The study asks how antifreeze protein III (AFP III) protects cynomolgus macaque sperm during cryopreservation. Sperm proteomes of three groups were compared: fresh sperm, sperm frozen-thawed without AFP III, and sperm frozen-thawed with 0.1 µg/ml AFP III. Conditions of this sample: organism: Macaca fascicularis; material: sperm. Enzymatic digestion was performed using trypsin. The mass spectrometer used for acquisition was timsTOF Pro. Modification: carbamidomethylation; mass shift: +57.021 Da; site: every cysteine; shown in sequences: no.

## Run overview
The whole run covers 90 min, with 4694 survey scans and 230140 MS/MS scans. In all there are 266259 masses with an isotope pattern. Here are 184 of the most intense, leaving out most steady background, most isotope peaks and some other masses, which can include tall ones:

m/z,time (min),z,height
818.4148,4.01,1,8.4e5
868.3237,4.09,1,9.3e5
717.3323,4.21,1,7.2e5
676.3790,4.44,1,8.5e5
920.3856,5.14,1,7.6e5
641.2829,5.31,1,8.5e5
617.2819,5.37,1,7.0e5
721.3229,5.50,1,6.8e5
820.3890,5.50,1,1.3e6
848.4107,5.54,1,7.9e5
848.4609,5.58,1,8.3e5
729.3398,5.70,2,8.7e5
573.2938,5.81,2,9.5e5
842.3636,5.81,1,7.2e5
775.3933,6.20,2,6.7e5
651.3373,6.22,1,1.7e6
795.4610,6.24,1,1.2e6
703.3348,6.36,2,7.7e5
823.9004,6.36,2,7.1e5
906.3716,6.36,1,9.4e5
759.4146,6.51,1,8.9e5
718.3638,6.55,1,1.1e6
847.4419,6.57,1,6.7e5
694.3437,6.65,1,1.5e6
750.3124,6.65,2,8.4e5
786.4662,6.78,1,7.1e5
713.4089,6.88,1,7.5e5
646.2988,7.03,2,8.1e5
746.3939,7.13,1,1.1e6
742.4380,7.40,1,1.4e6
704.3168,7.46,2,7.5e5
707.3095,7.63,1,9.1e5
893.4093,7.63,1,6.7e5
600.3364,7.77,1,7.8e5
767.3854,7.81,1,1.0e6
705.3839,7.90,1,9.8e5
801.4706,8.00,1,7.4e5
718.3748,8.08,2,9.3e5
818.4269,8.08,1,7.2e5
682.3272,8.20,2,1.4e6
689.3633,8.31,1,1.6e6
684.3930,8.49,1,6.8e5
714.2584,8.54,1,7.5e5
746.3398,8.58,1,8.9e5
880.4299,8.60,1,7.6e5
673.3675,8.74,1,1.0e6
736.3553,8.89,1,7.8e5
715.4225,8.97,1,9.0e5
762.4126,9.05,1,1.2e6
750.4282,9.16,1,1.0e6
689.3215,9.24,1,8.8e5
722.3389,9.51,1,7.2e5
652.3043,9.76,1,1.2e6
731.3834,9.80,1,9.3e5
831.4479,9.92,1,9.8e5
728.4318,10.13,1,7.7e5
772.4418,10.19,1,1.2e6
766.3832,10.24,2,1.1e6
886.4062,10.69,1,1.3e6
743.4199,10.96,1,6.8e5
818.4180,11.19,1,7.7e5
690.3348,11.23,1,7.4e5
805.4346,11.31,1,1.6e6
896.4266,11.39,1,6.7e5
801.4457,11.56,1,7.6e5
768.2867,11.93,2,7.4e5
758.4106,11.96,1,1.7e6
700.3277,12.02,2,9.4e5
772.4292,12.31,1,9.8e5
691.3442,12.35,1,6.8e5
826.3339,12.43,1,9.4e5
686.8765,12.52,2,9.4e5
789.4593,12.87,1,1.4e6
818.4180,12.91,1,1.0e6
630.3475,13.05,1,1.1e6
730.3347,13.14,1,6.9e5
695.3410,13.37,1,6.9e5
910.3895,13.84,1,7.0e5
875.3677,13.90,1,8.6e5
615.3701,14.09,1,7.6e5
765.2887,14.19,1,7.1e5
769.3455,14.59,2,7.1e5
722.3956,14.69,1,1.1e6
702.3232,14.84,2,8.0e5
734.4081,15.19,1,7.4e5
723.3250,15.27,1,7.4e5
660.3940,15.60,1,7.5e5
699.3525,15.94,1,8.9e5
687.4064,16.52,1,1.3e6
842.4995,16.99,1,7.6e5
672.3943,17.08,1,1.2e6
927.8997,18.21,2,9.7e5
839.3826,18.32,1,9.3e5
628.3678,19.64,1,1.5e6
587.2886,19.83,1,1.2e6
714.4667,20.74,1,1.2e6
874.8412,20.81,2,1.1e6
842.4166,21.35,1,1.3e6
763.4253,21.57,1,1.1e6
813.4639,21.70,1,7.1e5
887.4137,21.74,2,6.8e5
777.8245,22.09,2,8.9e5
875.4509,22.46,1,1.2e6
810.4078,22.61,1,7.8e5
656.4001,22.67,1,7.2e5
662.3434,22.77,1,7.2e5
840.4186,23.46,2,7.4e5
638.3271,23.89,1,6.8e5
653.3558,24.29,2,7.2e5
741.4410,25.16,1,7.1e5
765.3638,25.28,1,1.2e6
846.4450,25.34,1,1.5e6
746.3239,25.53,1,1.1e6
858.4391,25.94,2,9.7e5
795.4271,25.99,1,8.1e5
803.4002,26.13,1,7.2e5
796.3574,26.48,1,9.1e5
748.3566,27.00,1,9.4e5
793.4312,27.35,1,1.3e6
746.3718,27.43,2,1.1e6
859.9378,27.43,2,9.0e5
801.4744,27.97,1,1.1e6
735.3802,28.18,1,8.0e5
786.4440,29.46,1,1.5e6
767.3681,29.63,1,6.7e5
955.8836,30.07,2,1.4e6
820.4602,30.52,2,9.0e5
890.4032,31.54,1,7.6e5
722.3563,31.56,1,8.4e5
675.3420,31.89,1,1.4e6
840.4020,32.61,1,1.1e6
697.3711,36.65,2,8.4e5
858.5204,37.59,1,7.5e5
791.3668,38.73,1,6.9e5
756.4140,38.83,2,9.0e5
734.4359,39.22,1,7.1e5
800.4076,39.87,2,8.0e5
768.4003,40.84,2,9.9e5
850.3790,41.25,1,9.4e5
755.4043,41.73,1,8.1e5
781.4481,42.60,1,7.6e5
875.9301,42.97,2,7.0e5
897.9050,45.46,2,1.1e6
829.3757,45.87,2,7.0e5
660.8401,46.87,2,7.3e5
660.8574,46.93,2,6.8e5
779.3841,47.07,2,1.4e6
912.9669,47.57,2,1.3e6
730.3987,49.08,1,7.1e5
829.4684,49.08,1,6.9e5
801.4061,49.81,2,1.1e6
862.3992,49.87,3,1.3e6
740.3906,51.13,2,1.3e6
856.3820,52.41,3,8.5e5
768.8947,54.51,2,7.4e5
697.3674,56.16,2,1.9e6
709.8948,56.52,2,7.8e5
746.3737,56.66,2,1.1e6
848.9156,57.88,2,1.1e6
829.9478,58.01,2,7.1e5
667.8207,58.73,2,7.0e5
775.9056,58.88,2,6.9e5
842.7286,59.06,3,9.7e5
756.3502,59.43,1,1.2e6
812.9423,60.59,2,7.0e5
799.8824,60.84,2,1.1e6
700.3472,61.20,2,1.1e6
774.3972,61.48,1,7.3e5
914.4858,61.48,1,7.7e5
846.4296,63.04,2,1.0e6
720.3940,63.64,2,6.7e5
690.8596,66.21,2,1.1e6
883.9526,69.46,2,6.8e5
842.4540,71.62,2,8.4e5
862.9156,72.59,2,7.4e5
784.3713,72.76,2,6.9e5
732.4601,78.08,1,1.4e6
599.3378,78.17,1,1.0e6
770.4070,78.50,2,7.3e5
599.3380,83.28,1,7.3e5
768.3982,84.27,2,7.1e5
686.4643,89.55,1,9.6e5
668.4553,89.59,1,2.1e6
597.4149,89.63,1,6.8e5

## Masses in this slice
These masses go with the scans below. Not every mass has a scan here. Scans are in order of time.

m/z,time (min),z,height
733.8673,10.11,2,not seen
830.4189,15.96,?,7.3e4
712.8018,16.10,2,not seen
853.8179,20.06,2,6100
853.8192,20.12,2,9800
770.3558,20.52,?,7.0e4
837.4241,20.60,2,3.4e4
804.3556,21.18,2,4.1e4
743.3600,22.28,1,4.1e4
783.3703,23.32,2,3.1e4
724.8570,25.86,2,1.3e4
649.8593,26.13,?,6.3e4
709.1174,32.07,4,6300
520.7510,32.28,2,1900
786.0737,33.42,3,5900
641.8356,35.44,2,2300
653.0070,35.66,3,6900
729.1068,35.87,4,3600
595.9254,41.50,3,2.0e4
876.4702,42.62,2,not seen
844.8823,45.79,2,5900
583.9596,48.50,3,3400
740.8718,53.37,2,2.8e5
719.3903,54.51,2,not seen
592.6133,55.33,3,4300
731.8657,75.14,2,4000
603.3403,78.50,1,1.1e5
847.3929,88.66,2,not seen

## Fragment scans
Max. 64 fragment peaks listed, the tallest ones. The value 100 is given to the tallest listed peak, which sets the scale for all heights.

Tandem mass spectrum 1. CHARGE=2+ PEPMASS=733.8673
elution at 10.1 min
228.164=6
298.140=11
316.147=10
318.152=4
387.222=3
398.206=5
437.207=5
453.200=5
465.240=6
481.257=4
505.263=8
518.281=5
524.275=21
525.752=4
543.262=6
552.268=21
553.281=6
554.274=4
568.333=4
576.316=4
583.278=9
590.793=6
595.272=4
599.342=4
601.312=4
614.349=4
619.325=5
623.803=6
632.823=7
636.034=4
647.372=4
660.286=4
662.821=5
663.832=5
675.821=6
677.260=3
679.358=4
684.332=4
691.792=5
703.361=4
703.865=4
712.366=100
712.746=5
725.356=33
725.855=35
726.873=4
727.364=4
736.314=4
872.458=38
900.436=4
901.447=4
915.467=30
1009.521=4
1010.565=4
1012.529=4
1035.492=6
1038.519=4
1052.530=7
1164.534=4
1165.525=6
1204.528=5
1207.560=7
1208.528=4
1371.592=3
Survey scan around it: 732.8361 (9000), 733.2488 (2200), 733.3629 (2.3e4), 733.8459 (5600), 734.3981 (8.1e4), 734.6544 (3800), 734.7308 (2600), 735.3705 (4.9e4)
Likeliest peptide: VSEVHPEK[Carbamyl]EELK
Probability correct: 80%
Ions assigned:
b3-H2O+ 298.140
b3+ 316.147
y4+ 518.281
a5+ 524.275
b5+ 552.268
y9++ 576.316
b10-H2O++ 595.272
y11-NH3++ 675.821
y11++ 684.332
precursor-NH3++ 725.356
precursor-NH3++ M+1 725.855
y7+ 915.467
y8-NH3+ 1035.492
y8+ 1052.530
b10+ 1207.560

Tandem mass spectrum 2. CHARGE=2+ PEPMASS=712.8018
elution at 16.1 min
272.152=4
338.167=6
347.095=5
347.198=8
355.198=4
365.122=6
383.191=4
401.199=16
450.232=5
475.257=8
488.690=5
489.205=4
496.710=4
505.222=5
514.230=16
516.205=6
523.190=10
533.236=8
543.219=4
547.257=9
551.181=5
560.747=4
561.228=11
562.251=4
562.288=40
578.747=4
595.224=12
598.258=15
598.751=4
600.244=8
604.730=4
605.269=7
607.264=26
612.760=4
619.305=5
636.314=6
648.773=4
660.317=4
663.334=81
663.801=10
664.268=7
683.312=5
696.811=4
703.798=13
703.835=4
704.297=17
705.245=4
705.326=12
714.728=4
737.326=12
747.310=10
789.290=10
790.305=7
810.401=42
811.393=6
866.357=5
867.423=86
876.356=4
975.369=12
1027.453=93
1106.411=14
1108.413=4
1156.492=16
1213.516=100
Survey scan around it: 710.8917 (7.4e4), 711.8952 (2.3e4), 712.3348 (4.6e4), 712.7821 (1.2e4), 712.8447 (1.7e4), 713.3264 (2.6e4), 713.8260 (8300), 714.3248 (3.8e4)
Likeliest peptide: SEDGERDWMTAK
Probability correct: 55%
Ions assigned:
y4+ 450.232
y9++ 547.257
b10-H2O++ 595.224
y5+ 636.314
precursor-H2O++ 703.798
precursor-NH3++ 704.297
b7+ 789.290
b8+ 975.369
b9+ 1106.411

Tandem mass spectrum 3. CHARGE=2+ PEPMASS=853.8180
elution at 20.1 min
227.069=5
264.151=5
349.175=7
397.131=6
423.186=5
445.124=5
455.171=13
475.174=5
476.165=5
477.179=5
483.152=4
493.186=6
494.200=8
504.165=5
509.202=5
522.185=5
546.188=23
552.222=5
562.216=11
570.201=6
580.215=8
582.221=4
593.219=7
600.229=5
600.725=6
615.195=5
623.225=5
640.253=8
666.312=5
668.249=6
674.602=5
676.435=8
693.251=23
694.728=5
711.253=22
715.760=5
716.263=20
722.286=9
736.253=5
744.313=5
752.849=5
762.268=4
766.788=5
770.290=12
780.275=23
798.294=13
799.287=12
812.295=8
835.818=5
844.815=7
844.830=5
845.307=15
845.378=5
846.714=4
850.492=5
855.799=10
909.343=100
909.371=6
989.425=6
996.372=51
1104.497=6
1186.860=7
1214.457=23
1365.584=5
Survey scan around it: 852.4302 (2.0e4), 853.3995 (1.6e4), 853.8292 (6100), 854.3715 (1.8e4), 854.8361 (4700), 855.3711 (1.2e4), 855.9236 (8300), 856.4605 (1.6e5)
Likeliest peptide: FESESMSPGDMCSSR
Probability correct: 98%
Ions assigned:
y3+ 349.175
y8++ 455.171
b4-H2O+ 475.174
b4+ 493.186
y4+ 509.202
a5+ 552.222
b5-H2O+ 562.216
b5+ 580.215
y5-NH3+ 623.225
y5+ 640.253
b6-H2O+ 693.251
b6+ 711.253
y13++ 715.760
a7+ 770.290
b7-H2O+ 780.275
b7+ 798.294
y7+ 812.295
precursor-H2O++ 844.815
precursor-NH3++ 845.307
y8+ 909.343
y9+ 996.372
y11+ 1214.457

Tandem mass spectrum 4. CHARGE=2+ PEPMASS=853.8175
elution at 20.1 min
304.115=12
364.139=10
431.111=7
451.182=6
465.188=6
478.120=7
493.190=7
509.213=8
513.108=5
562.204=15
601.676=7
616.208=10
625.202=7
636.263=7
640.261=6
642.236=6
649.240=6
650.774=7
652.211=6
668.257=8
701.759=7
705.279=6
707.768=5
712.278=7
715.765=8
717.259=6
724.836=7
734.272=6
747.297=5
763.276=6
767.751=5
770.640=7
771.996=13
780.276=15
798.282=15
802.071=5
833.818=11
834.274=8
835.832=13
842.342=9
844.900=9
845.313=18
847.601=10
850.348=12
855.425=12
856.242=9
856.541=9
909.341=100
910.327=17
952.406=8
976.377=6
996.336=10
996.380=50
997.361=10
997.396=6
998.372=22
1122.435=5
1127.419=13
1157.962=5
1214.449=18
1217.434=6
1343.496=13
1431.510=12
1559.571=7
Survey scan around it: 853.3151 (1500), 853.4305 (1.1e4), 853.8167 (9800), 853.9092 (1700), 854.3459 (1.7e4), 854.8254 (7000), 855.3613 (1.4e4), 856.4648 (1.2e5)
Same precursor as scan 3 and at about the same time. Shared peaks include that scan's b4+, b7+, y4+, y8+, y9+, y11+ and y13++.
Likeliest peptide: FESESMSPGDMCSSR
Probability correct: 99%
Ions assigned:
b4+ 493.190
y4+ 509.213
b5-H2O+ 562.204
y13++ 715.765
b7-H2O+ 780.276
b7+ 798.282
precursor-NH3++ 845.313
y8+ 909.341
y9+ 996.380
y10+ 1127.419
y11+ 1214.449
y12+ 1343.496
y14+ 1559.571

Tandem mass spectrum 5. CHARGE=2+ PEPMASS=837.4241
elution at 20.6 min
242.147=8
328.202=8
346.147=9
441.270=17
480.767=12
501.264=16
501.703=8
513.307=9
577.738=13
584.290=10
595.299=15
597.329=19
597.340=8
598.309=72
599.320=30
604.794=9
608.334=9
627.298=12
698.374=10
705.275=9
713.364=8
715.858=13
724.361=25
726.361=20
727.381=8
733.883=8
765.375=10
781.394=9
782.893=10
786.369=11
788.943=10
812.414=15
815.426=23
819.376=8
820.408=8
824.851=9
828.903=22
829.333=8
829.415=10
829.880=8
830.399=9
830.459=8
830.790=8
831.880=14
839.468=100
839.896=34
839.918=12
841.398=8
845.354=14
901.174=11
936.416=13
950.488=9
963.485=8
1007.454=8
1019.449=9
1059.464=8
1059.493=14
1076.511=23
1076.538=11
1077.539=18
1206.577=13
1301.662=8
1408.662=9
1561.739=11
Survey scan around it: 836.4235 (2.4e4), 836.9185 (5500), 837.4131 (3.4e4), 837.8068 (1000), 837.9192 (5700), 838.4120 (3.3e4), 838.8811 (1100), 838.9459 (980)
Likeliest peptide: LNQLQDVHQPPQEK
Probability correct: 40%
Ions assigned:
a3+ 328.202
y4+ 501.264
b5+ 597.340
y5+ 598.309
y6+ 726.361
precursor-NH3++ 828.903
b9+ 1076.538
y9+ 1077.539
y11-NH3+ 1301.662

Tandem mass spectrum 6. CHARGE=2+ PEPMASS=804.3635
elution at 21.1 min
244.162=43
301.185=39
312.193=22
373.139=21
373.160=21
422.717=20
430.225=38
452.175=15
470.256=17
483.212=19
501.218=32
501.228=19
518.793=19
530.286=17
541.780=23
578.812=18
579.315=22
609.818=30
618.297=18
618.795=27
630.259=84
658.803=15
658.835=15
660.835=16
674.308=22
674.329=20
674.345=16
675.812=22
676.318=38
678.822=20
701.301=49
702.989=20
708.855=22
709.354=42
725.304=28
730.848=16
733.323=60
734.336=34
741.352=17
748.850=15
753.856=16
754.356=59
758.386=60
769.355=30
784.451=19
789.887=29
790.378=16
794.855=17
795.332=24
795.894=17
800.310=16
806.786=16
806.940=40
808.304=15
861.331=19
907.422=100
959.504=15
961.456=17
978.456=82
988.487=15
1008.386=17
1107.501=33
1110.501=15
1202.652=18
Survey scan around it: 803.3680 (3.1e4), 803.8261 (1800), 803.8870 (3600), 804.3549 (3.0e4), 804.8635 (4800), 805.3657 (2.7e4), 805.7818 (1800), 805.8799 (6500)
Likeliest peptide: AADDKEACFAVEGPK
Probability correct: 99%
Ions assigned:
y2+ 244.162
y3+ 301.185
y4+ 430.225
b5-H2O+ 483.212
b5+ 501.228
y11++ 618.297
b6+ 630.259
y12++ 675.812
b7+ 701.301
y13++ 733.323
b8+ 861.331
y8+ 907.422
y9+ 978.456
b9+ 1008.386
y10+ 1107.501

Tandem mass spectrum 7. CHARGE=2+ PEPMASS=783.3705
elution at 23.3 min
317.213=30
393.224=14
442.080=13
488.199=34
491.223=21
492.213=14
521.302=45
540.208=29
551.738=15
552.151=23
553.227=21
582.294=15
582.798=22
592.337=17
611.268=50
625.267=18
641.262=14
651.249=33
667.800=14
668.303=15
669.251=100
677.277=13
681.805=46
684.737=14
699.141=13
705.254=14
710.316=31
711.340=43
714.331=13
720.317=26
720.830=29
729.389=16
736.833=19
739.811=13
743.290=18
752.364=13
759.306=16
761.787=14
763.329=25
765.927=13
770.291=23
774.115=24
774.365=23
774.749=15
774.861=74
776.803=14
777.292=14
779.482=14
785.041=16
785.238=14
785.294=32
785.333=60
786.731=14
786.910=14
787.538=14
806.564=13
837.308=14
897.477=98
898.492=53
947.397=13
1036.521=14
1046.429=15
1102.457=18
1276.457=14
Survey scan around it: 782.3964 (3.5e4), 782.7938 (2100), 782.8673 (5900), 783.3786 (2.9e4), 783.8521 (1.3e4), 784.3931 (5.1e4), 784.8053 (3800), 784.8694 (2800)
Likeliest peptide: SGGGSGHEPAHAGFIGK
Probability correct: 99%
Ions assigned:
y3+ 317.213
y5+ 521.302
b7+ 540.208
y11++ 582.294
y6+ 592.337
b14++ 625.267
b8-H2O+ 651.249
b8+ 669.251
b15++ 681.805
b16++ 710.316
y15++ 711.340
y7+ 729.389
precursor-H2O++ 774.365
precursor-NH3++ 774.861
y9+ 897.477
b13+ 1102.457

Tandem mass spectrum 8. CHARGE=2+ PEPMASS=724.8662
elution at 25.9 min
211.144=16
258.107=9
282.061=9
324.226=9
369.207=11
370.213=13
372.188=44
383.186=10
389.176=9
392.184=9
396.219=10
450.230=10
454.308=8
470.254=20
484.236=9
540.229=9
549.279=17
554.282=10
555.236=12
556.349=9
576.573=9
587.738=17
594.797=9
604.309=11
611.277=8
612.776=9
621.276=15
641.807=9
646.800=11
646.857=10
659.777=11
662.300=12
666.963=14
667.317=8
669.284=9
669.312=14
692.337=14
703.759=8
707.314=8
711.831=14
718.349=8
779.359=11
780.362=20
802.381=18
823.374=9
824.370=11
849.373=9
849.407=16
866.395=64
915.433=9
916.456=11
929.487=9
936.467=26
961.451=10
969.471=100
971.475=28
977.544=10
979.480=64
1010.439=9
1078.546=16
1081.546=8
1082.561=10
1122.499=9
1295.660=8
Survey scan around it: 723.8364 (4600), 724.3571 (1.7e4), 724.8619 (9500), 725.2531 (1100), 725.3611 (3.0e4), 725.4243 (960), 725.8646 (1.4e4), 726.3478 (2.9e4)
Likeliest peptide: LEQVLSSMK[Carbamyl]ENK
Probability correct: 80%
Close rivals: LEQVLSSMKENK[Carbamyl] (10%)
Localization is not certain.
Ions assigned (best match):
y3-H2O+ 372.188
b4+ 470.254
b10++ 594.797
y5+ 692.337
y6+ 779.359
y7-NH3+ 849.373
y7+ 866.395
y8-H2O+ 961.451
y8+ 979.480
y9+ 1078.546

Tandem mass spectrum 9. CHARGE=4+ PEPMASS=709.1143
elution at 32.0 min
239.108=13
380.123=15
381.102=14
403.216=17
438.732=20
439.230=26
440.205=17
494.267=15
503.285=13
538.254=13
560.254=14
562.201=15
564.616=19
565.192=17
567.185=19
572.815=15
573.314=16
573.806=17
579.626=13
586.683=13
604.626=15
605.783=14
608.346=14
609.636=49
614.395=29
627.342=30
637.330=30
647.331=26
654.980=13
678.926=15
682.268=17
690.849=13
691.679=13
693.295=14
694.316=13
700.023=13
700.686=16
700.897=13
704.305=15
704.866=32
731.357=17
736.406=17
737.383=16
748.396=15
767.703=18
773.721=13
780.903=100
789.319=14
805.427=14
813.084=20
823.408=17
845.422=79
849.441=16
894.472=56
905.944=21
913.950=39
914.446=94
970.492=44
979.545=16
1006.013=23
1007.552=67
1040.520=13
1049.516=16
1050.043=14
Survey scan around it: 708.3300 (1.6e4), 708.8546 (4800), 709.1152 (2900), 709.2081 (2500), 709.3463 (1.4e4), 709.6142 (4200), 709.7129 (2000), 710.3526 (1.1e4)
Likeliest peptide: GRPSPLQSAIHESYGRPEEQVLINR
Probability correct: 99%
Ions assigned:
b8-H2O++ 403.216
b9-H2O++ 438.732
b9-NH3++ 439.230
b11++ 572.815
b11++ M+1 573.314
b16+++ 579.626
b6+ 608.346
y15+++ 609.636
y5+ 614.395
y10++ 627.342
b12++ 637.330
y16+++ 647.331
y18+++ 700.023
precursor-NH3++++ 704.866
b7+ 736.406
y12++ 737.383
b21+++ 773.721
y13++ 780.903
b8-H2O+ 805.427
y14++ 845.422
b9+ 894.472
y15++ 913.950
y16++ 970.492
y17++ 1006.013
b10+ 1007.552
y18-H2O++ 1040.520
y18++ 1049.516

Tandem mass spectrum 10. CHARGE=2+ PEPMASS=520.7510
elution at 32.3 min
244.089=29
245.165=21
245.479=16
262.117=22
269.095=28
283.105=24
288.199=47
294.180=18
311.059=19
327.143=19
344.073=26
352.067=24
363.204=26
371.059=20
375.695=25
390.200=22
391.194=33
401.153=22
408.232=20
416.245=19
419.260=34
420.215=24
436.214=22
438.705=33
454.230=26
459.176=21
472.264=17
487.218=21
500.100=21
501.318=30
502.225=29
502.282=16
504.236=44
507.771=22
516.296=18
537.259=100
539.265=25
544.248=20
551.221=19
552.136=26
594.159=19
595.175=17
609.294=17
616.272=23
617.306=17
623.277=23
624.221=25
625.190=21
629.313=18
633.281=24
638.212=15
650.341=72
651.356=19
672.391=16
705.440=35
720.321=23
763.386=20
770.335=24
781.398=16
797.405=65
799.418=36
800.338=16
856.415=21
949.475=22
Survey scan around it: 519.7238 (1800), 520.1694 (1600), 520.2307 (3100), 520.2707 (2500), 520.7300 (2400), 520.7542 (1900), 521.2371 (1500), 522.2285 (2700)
Likeliest peptide: NEFLENFK
Probability correct: 95%
Ions assigned:
b2+ 244.089
y2+ 294.180
y6-H2O++ 390.200
y3-NH3+ 391.194
b4-NH3+ 487.218
b4+ 504.236
y4+ 537.259
b5+ 633.281
y5+ 650.341
y6+ 797.405

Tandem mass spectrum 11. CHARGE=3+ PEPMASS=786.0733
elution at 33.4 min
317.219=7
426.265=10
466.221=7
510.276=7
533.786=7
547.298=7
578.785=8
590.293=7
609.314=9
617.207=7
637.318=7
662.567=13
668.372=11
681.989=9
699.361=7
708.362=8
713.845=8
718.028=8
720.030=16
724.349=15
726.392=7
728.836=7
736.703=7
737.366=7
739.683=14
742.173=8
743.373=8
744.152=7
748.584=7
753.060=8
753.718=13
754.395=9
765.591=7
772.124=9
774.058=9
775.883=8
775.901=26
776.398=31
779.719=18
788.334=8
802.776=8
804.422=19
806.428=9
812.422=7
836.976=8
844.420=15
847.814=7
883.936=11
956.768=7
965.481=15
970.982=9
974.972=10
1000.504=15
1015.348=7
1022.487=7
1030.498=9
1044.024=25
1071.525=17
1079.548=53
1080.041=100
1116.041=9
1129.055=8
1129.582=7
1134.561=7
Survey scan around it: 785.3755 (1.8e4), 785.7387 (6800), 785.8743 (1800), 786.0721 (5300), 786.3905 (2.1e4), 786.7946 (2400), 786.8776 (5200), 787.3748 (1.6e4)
Likeliest peptide: LALQYHPDKNPGNTQAAEIFK selected as M+1
Probability correct: 55%
Ions assigned:
b4+ 426.265
b9++ 533.786
b6+ 726.392
precursor-H2O+++ 779.719
y7+ 806.428
y16++ 883.936
y17++ 965.481
b18++ 974.972

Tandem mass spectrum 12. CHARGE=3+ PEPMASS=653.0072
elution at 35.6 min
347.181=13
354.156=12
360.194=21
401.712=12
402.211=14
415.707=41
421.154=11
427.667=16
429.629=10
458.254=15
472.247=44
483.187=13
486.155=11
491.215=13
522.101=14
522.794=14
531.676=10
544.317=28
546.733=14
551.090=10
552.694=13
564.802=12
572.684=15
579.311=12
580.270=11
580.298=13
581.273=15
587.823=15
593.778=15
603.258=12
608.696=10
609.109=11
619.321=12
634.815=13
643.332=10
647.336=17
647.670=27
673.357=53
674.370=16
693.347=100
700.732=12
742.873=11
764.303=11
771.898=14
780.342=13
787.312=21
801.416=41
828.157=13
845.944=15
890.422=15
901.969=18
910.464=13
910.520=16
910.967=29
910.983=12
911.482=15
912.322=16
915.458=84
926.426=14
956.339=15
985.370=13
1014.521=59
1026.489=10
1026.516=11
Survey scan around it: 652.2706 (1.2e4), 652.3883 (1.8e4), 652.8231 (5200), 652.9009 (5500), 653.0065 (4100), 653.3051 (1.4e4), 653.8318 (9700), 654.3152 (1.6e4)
Likeliest peptide: HELEALHLVNQEALNAR
Probability correct: 99%
Ions assigned:
b6++ 347.181
y3+ 360.194
b7++ 415.707
b8++ 472.247
b4-H2O+ 491.215
y5+ 544.317
b5+ 580.270
precursor-NH3+++ 647.336
precursor-NH3+++ M+1 647.670
y6+ 673.357
b6+ 693.347
b13++ 742.873
y7+ 801.416
y15++ 845.944
y16-NH3++ 901.969
y16++ 910.464
y8+ 915.458
y9+ 1014.521

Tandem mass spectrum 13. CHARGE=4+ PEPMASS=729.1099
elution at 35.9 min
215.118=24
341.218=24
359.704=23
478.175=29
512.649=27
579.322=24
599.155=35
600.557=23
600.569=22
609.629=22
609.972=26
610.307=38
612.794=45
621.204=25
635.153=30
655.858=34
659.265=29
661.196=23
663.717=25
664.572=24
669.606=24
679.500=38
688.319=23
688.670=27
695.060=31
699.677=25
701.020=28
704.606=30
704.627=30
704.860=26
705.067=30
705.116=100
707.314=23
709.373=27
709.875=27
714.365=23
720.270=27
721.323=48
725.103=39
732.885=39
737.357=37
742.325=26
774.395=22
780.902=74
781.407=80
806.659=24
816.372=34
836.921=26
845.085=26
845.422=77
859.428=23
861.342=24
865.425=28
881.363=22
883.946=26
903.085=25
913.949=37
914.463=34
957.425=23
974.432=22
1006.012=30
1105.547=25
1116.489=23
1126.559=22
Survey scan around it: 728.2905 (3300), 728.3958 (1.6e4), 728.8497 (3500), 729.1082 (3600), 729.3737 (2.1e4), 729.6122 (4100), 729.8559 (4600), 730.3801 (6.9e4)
Compared with scan 9, the neutral mass is about 79.98 Da heavier. Recurring here: that scan's y13++, y14++, y15++, y15+++ and y17++. Moved by the same mass, divided by the ion's charge: that scan's b6+ to 688.319, b7+ to 816.372, b11++ to 612.794.
Likeliest peptide: GRPS[Phospho]PLQSAIHESYGRPEEQVLINR
Probability correct: 80%
Ions assigned:
int QVL 341.218
b7-H3PO4++ 359.704
b4+ 478.175
y15+++ 609.629
b11++ 612.794
y11++ 655.858
b6+ 688.319
precursor-H3PO4++++ 704.627
y13++ 780.902
y13++ M+1 781.407
b7+ 816.372
y14-NH3++ 836.921
y14++ 845.422
y15++ 913.949
b9-NH3+ 957.425
b9+ 974.432
y17++ 1006.012

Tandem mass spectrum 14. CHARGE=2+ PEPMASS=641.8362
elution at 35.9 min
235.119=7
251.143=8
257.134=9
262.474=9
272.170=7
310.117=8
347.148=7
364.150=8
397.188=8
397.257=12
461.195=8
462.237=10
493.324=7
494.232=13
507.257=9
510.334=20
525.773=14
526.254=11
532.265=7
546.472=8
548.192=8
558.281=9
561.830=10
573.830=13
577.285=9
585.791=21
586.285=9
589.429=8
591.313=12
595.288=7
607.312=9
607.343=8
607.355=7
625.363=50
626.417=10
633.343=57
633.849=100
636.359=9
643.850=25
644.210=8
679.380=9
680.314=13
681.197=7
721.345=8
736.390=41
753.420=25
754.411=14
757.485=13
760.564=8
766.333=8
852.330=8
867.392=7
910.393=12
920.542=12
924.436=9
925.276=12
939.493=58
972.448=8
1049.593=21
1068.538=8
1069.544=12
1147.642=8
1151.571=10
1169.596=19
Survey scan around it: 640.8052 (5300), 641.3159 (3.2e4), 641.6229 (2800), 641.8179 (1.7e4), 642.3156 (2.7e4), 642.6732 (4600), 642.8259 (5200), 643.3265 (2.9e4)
Likeliest peptide: LTEWQDLHLK
Probability correct: 99%
Ions assigned:
y3+ 397.257
int QDLH 494.232
y4+ 510.334
y8-H2O++ 525.773
y8-NH3++ 526.254
y5-H2O+ 607.355
y5+ 625.363
y6-NH3+ 736.390
y6+ 753.420
y7+ 939.493
y8+ 1068.538
y9-H2O+ 1151.571
y9+ 1169.596

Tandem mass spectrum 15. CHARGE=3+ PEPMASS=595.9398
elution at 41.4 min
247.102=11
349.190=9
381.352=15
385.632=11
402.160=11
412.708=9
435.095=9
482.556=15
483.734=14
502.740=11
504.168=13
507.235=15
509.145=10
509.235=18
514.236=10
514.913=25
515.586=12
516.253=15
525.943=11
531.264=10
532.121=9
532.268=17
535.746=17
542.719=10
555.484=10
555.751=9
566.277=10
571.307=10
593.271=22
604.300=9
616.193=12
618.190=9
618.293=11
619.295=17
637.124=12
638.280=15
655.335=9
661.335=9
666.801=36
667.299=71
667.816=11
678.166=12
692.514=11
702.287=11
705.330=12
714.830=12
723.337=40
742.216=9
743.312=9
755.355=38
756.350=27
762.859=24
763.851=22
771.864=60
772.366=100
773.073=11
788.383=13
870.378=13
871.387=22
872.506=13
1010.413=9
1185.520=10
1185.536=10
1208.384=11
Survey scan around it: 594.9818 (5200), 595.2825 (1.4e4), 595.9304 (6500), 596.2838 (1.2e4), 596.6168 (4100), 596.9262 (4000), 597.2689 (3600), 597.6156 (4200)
Likeliest peptide: DQPLFDSLDHSPQMR
Probability correct: 99%
Ions assigned:
y4-NH3+ 514.236
y13+++ 514.913
y4+ 531.264
y9++ 535.746
y10++ 593.271
y5+ 618.293
y11++ 666.801
y12-NH3++ 714.830
y12++ 723.337
y6+ 755.355
y13-H2O++ 762.859
y13++ 771.864
y13++ M+1 772.366
y7+ 870.378
y10+ 1185.536

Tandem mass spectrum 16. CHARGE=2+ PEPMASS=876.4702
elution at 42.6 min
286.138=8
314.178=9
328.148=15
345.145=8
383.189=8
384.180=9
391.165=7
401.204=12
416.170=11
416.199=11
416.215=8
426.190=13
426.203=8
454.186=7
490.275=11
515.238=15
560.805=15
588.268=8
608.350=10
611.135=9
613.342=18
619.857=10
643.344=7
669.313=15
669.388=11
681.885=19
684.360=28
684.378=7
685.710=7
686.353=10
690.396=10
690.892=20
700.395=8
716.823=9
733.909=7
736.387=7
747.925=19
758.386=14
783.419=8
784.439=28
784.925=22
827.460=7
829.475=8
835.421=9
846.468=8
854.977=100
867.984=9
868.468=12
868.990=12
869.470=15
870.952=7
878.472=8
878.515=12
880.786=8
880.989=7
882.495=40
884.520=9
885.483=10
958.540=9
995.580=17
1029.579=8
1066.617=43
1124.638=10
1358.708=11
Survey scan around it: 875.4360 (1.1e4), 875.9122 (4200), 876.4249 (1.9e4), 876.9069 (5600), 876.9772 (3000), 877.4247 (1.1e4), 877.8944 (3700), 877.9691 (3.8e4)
Likeliest peptide: VDASAAK[Carbamyl]AIVVHGTELK
Probability correct: 40%
Ions assigned:
b3+ 286.138
int AAK[Carbamyl] 314.178
b5-H2O+ 426.190
y4+ 490.275
b6+ 515.238
b7-NH3+ 669.313
y13-NH3++ 681.885
y6+ 684.360
y13++ 690.396
y14++ 733.909
y7+ 783.419
y8+ 882.495
y9+ 995.580
y10+ 1066.617

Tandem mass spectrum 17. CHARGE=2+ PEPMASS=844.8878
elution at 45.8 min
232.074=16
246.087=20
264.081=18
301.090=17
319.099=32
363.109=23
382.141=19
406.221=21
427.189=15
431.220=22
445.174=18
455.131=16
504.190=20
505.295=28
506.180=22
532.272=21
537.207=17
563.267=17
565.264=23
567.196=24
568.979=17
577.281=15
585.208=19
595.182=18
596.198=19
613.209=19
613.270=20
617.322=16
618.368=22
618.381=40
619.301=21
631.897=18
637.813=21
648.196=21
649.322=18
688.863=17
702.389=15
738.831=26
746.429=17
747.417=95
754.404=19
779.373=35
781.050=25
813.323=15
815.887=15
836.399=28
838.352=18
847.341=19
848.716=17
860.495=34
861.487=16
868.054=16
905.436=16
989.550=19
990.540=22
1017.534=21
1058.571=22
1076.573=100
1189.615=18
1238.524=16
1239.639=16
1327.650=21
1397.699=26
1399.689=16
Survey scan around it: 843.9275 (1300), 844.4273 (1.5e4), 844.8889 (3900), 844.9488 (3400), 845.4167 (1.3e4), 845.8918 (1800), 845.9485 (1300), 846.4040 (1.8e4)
Likeliest peptide: MCASYSELELVTSAK
Probability correct: 99%
Ions assigned:
a2+ 264.081
b3+ 363.109
y4+ 406.221
y5+ 505.295
b5+ 613.209
y6+ 618.381
y7+ 747.417
y14++ 779.373
precursor-NH3++ 836.399
y8+ 860.495
y9+ 989.550
y10-H2O+ 1058.571
y10+ 1076.573
y11+ 1239.639
y13+ 1397.699

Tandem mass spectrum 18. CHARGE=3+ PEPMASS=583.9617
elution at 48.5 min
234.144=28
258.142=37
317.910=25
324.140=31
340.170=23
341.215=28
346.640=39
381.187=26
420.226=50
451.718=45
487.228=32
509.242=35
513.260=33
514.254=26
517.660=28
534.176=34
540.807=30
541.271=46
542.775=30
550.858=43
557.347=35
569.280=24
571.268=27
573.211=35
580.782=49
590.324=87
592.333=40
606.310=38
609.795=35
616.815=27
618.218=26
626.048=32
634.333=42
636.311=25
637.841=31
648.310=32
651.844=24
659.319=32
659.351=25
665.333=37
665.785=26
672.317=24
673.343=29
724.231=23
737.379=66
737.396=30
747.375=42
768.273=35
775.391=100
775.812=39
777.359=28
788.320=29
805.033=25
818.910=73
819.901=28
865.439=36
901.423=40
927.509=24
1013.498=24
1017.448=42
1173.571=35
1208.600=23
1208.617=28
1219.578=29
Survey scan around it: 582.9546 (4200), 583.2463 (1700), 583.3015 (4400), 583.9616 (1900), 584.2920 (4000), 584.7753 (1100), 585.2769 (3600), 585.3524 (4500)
Likeliest peptide: LSGFHDKDLFGIWSK
Probability correct: 99%
Ions assigned:
y2+ 234.144
b3+ 258.142
int HDK 381.187
y3+ 420.226
b10++ 580.782
y5+ 590.324
y11++ 673.343
y6+ 737.396
y13++ 775.391
y14++ 818.910
b9+ 1013.498
y10+ 1208.617

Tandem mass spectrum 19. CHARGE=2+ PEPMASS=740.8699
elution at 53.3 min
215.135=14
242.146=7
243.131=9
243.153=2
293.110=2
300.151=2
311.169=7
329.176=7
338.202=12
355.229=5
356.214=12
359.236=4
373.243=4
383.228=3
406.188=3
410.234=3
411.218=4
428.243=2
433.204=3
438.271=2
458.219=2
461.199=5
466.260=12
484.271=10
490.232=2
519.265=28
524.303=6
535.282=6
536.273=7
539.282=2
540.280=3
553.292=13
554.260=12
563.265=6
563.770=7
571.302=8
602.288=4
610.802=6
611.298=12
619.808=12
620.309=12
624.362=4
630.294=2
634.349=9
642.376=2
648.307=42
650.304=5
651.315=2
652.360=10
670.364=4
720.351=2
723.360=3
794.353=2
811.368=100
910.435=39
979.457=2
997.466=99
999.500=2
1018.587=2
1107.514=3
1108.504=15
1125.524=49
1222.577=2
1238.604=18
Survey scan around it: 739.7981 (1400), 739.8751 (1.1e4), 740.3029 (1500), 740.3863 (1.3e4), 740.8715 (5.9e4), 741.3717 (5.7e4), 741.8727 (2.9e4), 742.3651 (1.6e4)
Likeliest peptide: EILQSVYECIAR
Probability correct: 99%
Ions assigned:
a2+ 215.135
int LQ 242.146
b2+ 243.131
int YE 293.110
int LQS-H2O 311.169
int LQS 329.176
b3-H2O+ 338.202
int ILQ 355.229
b3+ 356.214
y3+ 359.236
y6++ 406.188
int LQSV 428.243
b4-H2O+ 466.260
b4+ 484.271
y8-H2O++ 490.232
y4+ 519.265
b5-H2O+ 553.292
y9-H2O++ 554.260
y9++ 563.265
y9++ M+1 563.770
b5+ 571.302
y10-H2O++ 610.802
y10-NH3++ 611.298
y10++ 619.808
y10++ M+1 620.309
y5-H2O+ 630.294
a6+ 642.376
y5+ 648.307
b6-H2O+ 652.360
b6+ 670.364
y6+ 811.368
y7+ 910.435
y8-H2O+ 979.457
y8+ 997.466
y9-H2O+ 1107.514
y9-NH3+ 1108.504
y9+ 1125.524
y10+ 1238.604

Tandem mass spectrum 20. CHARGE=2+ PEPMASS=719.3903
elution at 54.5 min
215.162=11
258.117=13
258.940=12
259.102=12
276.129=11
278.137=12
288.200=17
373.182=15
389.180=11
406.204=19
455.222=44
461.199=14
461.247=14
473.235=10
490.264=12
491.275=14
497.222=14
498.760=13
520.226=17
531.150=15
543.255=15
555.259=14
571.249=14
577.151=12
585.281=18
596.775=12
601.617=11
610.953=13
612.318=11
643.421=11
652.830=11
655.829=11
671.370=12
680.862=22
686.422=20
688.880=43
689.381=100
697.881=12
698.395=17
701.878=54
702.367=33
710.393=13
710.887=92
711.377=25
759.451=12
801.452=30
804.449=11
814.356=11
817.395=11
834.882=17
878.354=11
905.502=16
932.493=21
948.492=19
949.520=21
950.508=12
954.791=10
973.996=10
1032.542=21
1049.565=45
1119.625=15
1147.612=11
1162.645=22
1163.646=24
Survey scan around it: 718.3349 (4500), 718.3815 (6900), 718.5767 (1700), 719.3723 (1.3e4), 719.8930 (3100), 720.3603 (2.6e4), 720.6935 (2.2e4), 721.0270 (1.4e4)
Likeliest peptide: QFLTFDK[Carbamyl]QVLR
Probability correct: 90%
Ions assigned:
b2-H2O+ 258.117
b2-NH3+ 259.102
b2+ 276.129
y2+ 288.200
b4-NH3+ 473.235
b4+ 490.264
y5+ 686.422
precursor-H2O++ 710.393
precursor-NH3++ 710.887
y6+ 801.452
y8-NH3+ 1032.542
y8+ 1049.565
y9+ 1162.645
y9+ M+1 1163.646

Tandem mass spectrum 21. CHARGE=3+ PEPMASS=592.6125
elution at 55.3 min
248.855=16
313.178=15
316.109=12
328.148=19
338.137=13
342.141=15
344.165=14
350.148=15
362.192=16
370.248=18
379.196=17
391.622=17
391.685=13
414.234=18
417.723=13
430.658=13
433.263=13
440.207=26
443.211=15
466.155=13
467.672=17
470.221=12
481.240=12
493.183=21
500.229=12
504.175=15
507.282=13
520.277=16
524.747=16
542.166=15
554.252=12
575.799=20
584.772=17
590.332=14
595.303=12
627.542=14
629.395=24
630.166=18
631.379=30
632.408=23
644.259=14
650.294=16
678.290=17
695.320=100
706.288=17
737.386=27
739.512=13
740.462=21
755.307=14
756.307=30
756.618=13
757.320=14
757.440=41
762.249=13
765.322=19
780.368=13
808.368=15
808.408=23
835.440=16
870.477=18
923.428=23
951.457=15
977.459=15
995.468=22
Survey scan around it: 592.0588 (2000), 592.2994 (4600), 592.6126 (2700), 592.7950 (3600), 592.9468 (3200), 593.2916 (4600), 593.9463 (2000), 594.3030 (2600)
Likeliest peptide: VNPDQVEADIGNYWR
Probability correct: 90%
Ions assigned:
y2-NH3+ 344.165
b5+ 554.252
y5-NH3+ 678.290
y5+ 695.320
y6+ 808.408
y7+ 923.428
y8-NH3+ 977.459

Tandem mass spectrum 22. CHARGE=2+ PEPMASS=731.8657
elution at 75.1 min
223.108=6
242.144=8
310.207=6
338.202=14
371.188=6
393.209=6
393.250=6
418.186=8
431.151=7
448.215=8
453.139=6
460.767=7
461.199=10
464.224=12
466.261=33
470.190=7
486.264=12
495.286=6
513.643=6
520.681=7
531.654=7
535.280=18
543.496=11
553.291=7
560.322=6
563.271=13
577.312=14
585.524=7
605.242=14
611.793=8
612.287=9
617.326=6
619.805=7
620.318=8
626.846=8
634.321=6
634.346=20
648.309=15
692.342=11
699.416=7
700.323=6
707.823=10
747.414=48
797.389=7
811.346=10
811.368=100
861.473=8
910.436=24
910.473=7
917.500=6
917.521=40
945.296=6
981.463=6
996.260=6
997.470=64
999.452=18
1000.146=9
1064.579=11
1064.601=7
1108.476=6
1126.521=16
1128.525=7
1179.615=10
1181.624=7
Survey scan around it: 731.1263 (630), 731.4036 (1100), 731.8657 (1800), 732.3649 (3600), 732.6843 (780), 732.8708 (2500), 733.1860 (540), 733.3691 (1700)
Against scan 19, this peptide measures about 18.01 Da lighter. The peaks in common include that scan's y5+, y6+, y7+, y8+, y9++ and y10++. Shifted by that mass: scan 19's b3+ to 338.202, b4+ to 466.261, b5+ to 553.291.
Likeliest peptide: [Glu->pyro-Glu]-EILQSVYECIAR
Probability correct: 75%
Ions assigned:
a3+ 310.207
b3+ 338.202
int YEC 453.139
b4+ 466.261
b5-H2O+ 535.280
b5+ 553.291
y9++ 563.271
y10++ 619.805
b6-H2O+ 634.346
y5+ 648.309
y6+ 811.368
y7+ 910.436
y8+ 997.470

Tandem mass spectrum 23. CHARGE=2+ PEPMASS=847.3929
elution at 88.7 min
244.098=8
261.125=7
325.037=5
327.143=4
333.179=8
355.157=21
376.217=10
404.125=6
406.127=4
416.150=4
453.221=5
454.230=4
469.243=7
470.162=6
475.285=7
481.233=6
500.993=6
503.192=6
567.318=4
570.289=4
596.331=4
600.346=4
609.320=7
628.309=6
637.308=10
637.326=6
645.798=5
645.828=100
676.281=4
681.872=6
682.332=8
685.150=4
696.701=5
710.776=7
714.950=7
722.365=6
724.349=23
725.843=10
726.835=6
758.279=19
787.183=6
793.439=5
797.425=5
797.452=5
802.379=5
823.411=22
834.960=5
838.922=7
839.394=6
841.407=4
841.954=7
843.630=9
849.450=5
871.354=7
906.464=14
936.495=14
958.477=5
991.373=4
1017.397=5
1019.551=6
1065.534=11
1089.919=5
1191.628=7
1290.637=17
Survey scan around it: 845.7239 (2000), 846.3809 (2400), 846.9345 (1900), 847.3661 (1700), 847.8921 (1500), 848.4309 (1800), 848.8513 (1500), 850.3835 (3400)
Likeliest peptide: unassigned

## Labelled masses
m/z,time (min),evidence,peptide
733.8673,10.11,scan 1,VSEVHPEK[Carbamyl]EELK (uncertain)
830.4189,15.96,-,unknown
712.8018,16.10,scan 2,SEDGERDWMTAK (uncertain)
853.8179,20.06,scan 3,FESESMSPGDMCSSR
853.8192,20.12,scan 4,FESESMSPGDMCSSR
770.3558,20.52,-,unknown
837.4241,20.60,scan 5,LNQLQDVHQPPQEK (only a guess)
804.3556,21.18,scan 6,AADDKEACFAVEGPK
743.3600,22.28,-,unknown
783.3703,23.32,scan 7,SGGGSGHEPAHAGFIGK
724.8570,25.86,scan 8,LEQVLSSMK[Carbamyl]ENK (site uncertain)
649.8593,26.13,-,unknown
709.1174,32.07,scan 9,GRPSPLQSAIHESYGRPEEQVLINR
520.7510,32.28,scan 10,NEFLENFK
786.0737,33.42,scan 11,LALQYHPDKNPGNTQAAEIFK selected as M+1 (uncertain)
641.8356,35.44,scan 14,LTEWQDLHLK
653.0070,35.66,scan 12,HELEALHLVNQEALNAR
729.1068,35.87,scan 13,GRPS[Phospho]PLQSAIHESYGRPEEQVLINR (uncertain)
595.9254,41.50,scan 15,DQPLFDSLDHSPQMR
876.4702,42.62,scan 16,VDASAAK[Carbamyl]AIVVHGTELK (only a guess)
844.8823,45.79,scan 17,MCASYSELELVTSAK
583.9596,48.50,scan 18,LSGFHDKDLFGIWSK
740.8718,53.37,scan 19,EILQSVYECIAR
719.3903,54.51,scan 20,QFLTFDK[Carbamyl]QVLR
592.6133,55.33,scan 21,VNPDQVEADIGNYWR
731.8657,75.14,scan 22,[Glu->pyro-Glu]-EILQSVYECIAR (uncertain)
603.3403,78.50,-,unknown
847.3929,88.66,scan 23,unknown